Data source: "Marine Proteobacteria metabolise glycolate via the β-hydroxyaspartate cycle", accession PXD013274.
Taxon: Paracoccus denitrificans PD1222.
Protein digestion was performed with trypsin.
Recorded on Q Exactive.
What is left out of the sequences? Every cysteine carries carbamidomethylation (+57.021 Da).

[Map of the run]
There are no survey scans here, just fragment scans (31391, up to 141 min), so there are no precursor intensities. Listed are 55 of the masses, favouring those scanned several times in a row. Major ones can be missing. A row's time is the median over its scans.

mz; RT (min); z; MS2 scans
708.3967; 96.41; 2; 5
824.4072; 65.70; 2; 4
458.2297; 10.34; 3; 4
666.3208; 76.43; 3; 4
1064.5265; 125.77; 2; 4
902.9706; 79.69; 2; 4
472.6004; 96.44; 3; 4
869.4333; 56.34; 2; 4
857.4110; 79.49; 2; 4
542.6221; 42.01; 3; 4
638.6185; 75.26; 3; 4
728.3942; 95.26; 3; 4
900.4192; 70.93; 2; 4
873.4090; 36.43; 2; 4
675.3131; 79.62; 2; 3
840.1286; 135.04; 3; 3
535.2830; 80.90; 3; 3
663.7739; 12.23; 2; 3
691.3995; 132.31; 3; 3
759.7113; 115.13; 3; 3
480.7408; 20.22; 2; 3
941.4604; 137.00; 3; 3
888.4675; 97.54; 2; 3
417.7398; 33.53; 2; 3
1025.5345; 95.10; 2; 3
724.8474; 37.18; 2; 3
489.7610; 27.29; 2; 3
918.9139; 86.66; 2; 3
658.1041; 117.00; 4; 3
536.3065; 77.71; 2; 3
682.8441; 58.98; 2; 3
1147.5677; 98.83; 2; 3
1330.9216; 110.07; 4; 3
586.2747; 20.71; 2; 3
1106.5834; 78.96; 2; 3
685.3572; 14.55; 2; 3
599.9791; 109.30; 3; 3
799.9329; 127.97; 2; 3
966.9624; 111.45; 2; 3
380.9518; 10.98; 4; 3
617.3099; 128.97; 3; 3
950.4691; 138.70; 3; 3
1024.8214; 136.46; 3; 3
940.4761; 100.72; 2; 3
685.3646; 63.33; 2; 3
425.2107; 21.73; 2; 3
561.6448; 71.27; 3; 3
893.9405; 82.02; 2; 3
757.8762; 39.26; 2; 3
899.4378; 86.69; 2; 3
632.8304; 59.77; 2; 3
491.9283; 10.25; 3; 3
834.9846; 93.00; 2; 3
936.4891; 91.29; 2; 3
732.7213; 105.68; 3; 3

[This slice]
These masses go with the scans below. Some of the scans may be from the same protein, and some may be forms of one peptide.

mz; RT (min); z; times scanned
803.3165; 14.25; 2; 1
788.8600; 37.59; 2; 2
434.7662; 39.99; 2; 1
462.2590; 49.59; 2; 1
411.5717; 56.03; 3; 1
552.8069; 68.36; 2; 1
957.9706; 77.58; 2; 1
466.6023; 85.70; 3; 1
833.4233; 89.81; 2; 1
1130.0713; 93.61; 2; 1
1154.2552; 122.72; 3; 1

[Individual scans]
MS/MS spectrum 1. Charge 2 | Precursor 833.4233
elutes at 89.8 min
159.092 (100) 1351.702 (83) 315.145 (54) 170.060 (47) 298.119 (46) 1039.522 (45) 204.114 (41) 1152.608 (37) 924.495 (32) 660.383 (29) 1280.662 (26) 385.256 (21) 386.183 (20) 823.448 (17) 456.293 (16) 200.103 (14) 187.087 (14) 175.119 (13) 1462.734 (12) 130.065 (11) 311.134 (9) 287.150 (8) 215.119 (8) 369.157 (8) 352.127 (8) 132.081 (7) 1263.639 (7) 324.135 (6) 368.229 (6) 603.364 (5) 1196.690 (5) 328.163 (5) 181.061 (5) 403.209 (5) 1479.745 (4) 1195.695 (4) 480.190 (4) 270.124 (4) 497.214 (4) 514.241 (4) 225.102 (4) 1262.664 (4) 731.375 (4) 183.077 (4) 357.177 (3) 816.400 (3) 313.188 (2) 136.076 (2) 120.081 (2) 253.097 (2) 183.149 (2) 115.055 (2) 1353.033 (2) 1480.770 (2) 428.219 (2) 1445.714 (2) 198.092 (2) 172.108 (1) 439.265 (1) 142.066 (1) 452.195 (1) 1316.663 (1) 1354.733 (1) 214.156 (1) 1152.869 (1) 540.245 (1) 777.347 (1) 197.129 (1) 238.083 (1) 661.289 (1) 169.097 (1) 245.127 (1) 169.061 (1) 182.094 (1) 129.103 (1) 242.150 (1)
Matches:
* WQAQLDTYGFAPIR	firm
Protein: Biotin--[acetyl-CoA-carboxylase] ligase (birA, P29906)
Assigned peaks:
imm. F	120.08
imm. Y	136.08
imm. W	159.09
int(AP)	169.10
int(QA-CO)	172.11
y1	175.12
int(QA)	200.10
int(QL-CO)	214.16
int(QL)	242.15
a2	287.15
b2-NH3	298.12
int(AQL)	313.19
b2	315.15
int(QAQ)	328.16
int(QLD)	357.18
y3-NH3	368.23
b3-NH3	369.16
y3	385.26
b3	386.18
y4-NH3	439.27
y4	456.29
b4-NH3	497.21
b4	514.24
y5	603.36
y6	660.38
y13-H2O 2+	731.38
y7	823.45
y8	924.50
y9	1039.52
y10	1152.61
y11-H2O	1262.66
y11-NH3	1263.64
y11	1280.66
y12	1351.70
y13-NH3	1462.73

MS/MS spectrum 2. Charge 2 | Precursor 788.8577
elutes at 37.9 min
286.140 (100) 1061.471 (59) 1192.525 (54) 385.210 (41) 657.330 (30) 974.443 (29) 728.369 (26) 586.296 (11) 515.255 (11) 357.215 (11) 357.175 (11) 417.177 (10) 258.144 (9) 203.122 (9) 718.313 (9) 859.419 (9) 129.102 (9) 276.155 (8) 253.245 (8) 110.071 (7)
Matches:
* ADVVMSDMAAASSGHK	firm
Protein: Ribosomal RNA large subunit methyltransferase E (rlmE, A1B962)
Assigned peaks:
imm. H	110.07
y1-H2O	129.10
a3	258.14
b3	286.14
a4	357.22
b4	385.21
y5	515.26
y6	586.30
y7	657.33
b7	718.31
y8	728.37
y9	859.42
y10	974.44
y11	1061.47
y12	1192.53

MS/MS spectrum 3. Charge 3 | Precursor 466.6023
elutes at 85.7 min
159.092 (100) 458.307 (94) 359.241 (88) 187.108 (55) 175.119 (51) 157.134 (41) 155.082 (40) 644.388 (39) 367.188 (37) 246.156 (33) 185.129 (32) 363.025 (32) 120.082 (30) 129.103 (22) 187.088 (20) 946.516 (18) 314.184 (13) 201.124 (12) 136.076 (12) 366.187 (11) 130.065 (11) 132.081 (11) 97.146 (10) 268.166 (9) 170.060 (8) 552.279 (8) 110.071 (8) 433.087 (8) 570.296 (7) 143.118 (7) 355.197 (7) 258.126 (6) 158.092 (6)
Matches:
* LAPGLSGSAWVLAR	firm
Protein: Biotin--[acetyl-CoA-carboxylase] ligase (birA, P29906)
Assigned peaks:
int(PG)	155.08
a2	157.13
y1-NH3	158.09
imm. W	159.09
y1	175.12
b2	185.13
int(LS)	201.12
y2	246.16
int(AW)	258.13
int(PGL)	268.17
y5-NH3 2+	314.18
int(PGLS)	355.20
y3	359.24
y4	458.31
y5	644.39
y9	946.52

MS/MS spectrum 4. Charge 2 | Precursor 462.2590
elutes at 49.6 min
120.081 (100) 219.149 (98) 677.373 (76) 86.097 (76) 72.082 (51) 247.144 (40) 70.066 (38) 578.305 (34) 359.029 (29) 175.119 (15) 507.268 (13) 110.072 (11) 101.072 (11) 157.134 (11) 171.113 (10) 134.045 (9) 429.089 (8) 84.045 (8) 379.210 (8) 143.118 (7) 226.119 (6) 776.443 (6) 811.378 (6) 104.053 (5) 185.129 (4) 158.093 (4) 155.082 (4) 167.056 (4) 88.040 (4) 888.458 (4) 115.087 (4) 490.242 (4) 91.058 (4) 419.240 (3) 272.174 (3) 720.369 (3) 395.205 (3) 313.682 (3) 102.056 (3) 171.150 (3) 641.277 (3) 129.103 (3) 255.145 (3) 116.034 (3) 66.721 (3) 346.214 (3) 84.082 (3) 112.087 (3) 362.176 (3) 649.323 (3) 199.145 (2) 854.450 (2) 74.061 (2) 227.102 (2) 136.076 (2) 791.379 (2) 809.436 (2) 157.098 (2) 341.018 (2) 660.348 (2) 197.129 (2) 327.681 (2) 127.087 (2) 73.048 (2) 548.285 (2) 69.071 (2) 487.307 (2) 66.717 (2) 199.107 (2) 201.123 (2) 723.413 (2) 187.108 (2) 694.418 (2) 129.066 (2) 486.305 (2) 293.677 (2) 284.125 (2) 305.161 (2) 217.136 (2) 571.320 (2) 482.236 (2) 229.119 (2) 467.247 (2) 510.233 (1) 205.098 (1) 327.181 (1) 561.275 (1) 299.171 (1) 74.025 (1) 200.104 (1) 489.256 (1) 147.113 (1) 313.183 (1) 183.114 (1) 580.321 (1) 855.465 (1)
Matches:
* FVVAQGFR	firm
Protein: Ribosomal RNA large subunit methyltransferase E (rlmE, A1B962)
Assigned peaks:
imm. V	72.08
imm. Q-NH3	84.05
imm. Q	101.07
imm. R-NH3	112.09
imm. F	120.08
int(VA-CO)	143.12
y1-NH3	158.09
int(VA)	171.11
int(VV-CO)	171.15
y1	175.12
int(VV)	199.15
int(AQ)	200.10
int(GF)	205.10
a2	219.15
b2	247.14
int(VAQ)	299.17
y2-NH3	305.16
b3	346.21
y3	379.21
y4-H2O	489.26
y4-NH3	490.24
y4	507.27
y5-NH3	561.28
y5	578.31
y6-NH3	660.35
y6	677.37
y7	776.44

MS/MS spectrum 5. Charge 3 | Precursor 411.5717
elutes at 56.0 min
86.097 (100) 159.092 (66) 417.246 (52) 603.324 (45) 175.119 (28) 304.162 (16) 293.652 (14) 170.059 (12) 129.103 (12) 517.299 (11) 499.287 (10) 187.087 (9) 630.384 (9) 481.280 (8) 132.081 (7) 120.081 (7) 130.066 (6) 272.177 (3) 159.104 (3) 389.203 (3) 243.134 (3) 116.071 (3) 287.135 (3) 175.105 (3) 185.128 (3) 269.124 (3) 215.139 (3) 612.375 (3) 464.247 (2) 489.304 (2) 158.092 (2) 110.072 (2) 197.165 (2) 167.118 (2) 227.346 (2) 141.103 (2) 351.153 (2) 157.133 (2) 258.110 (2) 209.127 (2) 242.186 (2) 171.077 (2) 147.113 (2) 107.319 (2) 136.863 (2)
Matches:
* KLSSTLWLER	firm
Protein: Ribosomal RNA large subunit methyltransferase E (rlmE, A1B962)
Assigned peaks:
imm. L/I	86.10
y1-NH3	158.09
imm. W	159.09
y1	175.12
y3 2+	209.13
int(TL)	215.14
b2	242.19
int(LE)	243.13
y2-NH3	287.14
y4-NH3 2+	293.65
y2	304.16
int(LSST)	389.20
y3	417.25
a5	489.30
b5-H2O	499.29
b5	517.30
y4	603.32
b6-H2O	612.38
b6	630.38

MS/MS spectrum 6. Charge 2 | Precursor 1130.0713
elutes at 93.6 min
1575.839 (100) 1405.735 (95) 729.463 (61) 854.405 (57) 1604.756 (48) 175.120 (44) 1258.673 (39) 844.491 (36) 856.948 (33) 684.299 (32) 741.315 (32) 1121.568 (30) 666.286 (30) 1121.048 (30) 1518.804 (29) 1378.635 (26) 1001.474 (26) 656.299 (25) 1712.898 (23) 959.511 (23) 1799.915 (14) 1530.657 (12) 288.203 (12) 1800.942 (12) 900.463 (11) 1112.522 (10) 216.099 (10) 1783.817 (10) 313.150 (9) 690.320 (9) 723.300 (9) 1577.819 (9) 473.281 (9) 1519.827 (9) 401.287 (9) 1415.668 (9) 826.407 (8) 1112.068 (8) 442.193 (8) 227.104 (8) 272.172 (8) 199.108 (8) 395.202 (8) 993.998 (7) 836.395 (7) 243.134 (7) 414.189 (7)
Matches:
* TGTAESHGIFEGIDDSGALILR	firm
Protein: Biotin--[acetyl-CoA-carboxylase] ligase (birA, P29906)
Assigned peaks:
y1	175.12
int(SGA)	216.10
y2	288.20
b4-H2O	313.15
int(SHGI)	395.20
y3	401.29
b5-H2O	442.19
a7	656.30
b7-H2O	666.29
b7	684.30
b8-H2O	723.30
y7	729.46
b8	741.32
a9	826.41
b9-H2O	836.40
y8	844.49
b9	854.41
y16 2+	856.95
y17 2+	900.46
y9	959.51
b10	1001.47
b11-H2O	1112.52
p-H2O 2+	1121.05
p-NH3 2+	1121.57
y12	1258.67
y13	1405.74
b14	1415.67
y14	1518.80
b15	1530.66
y15	1575.84
y16	1712.90
y17	1799.92

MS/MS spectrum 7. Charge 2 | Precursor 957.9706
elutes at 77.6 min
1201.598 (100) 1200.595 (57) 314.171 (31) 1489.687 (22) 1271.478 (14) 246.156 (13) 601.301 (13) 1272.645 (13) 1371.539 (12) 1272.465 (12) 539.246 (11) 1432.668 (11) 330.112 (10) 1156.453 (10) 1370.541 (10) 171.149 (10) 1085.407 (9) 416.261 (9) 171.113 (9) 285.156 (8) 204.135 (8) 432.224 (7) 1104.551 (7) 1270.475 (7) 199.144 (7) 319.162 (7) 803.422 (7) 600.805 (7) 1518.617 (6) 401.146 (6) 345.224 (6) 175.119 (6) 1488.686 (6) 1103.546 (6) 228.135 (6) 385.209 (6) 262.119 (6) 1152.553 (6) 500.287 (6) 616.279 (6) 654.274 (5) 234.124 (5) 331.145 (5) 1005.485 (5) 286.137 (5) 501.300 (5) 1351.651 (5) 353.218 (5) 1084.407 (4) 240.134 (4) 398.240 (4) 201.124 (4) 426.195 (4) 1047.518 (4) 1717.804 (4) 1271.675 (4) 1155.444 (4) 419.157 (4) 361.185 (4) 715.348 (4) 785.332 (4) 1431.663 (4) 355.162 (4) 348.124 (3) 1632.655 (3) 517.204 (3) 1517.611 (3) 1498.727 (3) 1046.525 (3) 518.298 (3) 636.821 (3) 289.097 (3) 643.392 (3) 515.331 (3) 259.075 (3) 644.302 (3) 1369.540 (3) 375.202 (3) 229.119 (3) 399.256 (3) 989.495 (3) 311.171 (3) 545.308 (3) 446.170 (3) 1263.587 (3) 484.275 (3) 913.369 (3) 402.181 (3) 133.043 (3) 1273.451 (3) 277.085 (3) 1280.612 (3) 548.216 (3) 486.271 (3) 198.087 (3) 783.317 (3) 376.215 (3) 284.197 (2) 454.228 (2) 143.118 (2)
Matches:
* VVDLGCAPGGWCQVAVAR	firm
Protein: Ribosomal RNA large subunit methyltransferase E (rlmE, A1B962)
Assigned peaks:
imm. C(cam)	133.04
a2	171.15
y1	175.12
b2	199.14
y2	246.16
int(GCA)	289.10
b3	314.17
int(LGC)	331.15
y3	345.22
int(VDLG)	385.21
int(LGCA)	402.18
y4	416.26
int(DLGC)	446.17
b5	484.28
y5	515.33
y11 2+	600.81
y6	643.39
b6	644.30
b7	715.35
y7	803.42
y8	989.50
y9	1046.53
y10	1103.55
y10 M+1	1104.55
y11	1200.60
y13	1431.66
y14	1488.69
Likely interfering peptide: IGLNFVDAGDEEDGYDGK [z=2] - b2 171.11, y2 204.14, b3 284.20, y3 319.16, b4 398.24, y5 539.25, b5 545.31, y6 654.27, y7 783.32, y10 1084.41, y11 1155.44, y12 1270.48, y13 1369.54

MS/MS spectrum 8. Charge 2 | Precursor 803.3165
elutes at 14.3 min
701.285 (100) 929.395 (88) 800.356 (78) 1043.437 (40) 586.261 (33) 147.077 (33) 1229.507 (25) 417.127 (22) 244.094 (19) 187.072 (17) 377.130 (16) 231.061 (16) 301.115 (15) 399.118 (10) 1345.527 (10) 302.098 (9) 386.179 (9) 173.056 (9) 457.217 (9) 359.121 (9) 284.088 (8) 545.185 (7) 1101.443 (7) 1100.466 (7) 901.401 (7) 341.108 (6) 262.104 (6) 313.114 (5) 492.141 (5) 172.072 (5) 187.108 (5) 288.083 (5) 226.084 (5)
Matches:
* GRGDAEDVENGEDDGA	firm
Protein: Ribosomal RNA large subunit methyltransferase E (rlmE, A1B962)
Assigned peaks:
y2	147.08
int(NG)	172.07
int(GD)	173.06
int(DA)	187.07
int(DD)	231.06
y3-H2O	244.09
y3	262.10
int(GED-H2O)	284.09
int(DDG)	288.08
int(ENG)	301.12
int(GED)	302.10
y4-H2O	359.12
y4	377.13
b4	386.18
int(GEDD)	417.13
b5	457.22
y6-H2O	545.19
b6	586.26
b7	701.29
b8	800.36
a9	901.40
b9	929.40
b10	1043.44
b11	1100.47
b12	1229.51

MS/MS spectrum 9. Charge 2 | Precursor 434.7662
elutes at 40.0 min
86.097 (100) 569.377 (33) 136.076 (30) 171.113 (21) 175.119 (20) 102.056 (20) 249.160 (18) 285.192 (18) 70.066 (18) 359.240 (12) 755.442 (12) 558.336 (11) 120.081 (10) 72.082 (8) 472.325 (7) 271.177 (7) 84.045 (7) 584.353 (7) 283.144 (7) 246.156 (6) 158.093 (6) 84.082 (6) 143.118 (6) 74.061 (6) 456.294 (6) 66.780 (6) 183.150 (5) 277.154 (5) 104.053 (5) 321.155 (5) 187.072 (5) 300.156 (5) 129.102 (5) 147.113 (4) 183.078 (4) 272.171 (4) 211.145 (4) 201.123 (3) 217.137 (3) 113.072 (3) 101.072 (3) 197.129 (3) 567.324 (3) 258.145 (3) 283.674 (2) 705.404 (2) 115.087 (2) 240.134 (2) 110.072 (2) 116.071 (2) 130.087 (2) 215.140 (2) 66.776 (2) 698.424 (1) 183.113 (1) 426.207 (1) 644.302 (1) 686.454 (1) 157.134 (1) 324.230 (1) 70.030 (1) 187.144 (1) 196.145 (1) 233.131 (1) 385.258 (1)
Matches:
* LGEPIIAR	firm
Protein: Biotin--[acetyl-CoA-carboxylase] ligase (birA, P29906)
Assigned peaks:
imm. P	70.07
imm. E-H2O	84.05
imm. L/I	86.10
imm. E	102.06
a2	143.12
y1-NH3	158.09
b2	171.11
y1	175.12
int(PI-CO)	183.15
int(GE)	187.07
int(PI)	211.15
y2	246.16
y5 2+	285.19
b3	300.16
int(PII)	324.23
y3	359.24
y4	472.33
y5	569.38
y6	698.42
y7	755.44

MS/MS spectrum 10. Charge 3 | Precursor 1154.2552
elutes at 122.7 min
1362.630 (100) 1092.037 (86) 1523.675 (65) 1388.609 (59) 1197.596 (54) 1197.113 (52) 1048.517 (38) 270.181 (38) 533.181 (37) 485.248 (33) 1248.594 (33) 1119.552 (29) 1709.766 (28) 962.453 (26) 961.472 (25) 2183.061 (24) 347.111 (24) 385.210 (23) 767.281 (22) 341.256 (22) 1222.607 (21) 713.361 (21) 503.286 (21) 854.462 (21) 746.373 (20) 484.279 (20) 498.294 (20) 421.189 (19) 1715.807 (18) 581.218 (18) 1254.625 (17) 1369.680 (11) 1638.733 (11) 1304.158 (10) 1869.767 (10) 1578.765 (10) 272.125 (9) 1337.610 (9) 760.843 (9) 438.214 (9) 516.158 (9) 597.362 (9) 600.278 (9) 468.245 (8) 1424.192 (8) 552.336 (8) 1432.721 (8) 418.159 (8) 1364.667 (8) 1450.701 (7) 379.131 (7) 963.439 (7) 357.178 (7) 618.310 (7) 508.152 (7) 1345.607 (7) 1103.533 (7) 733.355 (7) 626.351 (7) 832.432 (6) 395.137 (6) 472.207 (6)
Matches:
* VLGVDLQEVDPIPGAEIHQLDFLSEGADEQVK	firm
Protein: Ribosomal RNA large subunit methyltransferase E (rlmE, A1B962)
Assigned peaks:
b3	270.18
int(GVD)	272.13
int(DLQ)	357.18
int(LGVD)	385.21
y8 2+	438.21
int(PGAEI)	468.25
int(QEVD)	472.21
b5	484.28
y4	503.29
b6	597.36
y5	618.31
y7	746.37
b8	854.46
y9	962.45
y20 2+	1092.04
y22 2+	1197.11
y11	1222.61
y23 2+	1254.63
y24 2+	1304.16
y12	1337.61
y26-NH3 2+	1424.19
y26 2+	1432.72
y13	1450.70
y14	1578.77
y15	1715.81
y20	2183.06

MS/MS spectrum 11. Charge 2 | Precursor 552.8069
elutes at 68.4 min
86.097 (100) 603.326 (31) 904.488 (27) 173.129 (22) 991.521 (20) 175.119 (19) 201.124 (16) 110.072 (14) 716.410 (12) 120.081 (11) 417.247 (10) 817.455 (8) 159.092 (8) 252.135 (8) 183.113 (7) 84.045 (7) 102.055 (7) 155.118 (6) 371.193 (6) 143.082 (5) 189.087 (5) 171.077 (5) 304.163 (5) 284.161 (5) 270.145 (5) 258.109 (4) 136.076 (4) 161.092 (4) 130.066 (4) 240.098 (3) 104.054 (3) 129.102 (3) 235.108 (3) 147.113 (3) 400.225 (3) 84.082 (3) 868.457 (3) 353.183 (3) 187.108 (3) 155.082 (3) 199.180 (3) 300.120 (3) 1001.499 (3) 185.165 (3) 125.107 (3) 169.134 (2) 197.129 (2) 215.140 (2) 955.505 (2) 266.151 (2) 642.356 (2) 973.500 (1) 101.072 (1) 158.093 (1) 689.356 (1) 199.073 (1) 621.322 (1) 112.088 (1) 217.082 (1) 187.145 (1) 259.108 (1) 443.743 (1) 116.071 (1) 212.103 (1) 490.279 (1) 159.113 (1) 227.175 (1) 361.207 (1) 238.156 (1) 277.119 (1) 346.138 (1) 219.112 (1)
Against scan 5, the neutral mass is about 128.09 Da lighter. The peaks in common include that scan's y1, y2, y3 and y4.
Matches:
* LSSTLWLER	firm
Protein: Ribosomal RNA large subunit methyltransferase E (rlmE, A1B962)
Assigned peaks:
imm. E-H2O	84.05
imm. L/I	86.10
imm. E	102.06
imm. R-NH3	112.09
y1-NH3	158.09
imm. W	159.09
int(ST-CO)	161.09
int(ST-H2O)	171.08
a2	173.13
y1	175.12
b2-H2O	183.11
int(TL-CO)	187.15
int(ST)	189.09
int(TL-H2O)	197.13
b2	201.12
int(TL)	215.14
b3-H2O	270.15
y2	304.16
b4-H2O	371.19
y3	417.25
y7-H2O 2+	443.74
y4	603.33
y5	716.41
y6	817.46
y7	904.49
y8	991.52

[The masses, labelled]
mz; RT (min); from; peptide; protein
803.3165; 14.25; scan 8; GRGDAEDVENGEDDGA; rlmE
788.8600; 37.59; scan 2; ADVVMSDMAAASSGHK; rlmE
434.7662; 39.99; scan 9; LGEPIIAR; birA
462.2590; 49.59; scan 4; FVVAQGFR; rlmE
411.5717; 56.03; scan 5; KLSSTLWLER; rlmE
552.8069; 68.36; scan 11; LSSTLWLER; rlmE
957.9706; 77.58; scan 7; VVDLGCAPGGWCQVAVAR; rlmE
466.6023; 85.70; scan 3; LAPGLSGSAWVLAR; birA
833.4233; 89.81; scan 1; WQAQLDTYGFAPIR; birA
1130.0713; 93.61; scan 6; TGTAESHGIFEGIDDSGALILR; birA
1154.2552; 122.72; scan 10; VLGVDLQEVDPIPGAEIHQLDFLSEGADEQVK; rlmE

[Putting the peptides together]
- Scans 1, 3, 6 and 9: 4 peptides of Biotin--[acetyl-CoA-carboxylase] ligase (birA, P29906). These scans cover residues 15-28, 171-184 and 194-223 of its 240 residues.
- Scans 2, 4, 5, 7, 8, 10 and 11: 7 peptides of Ribosomal RNA large subunit methyltransferase E (rlmE, A1B962). These scans cover residues 32-41, 80-97, 112-143, 150-165 and 233-256 of its 256 residues.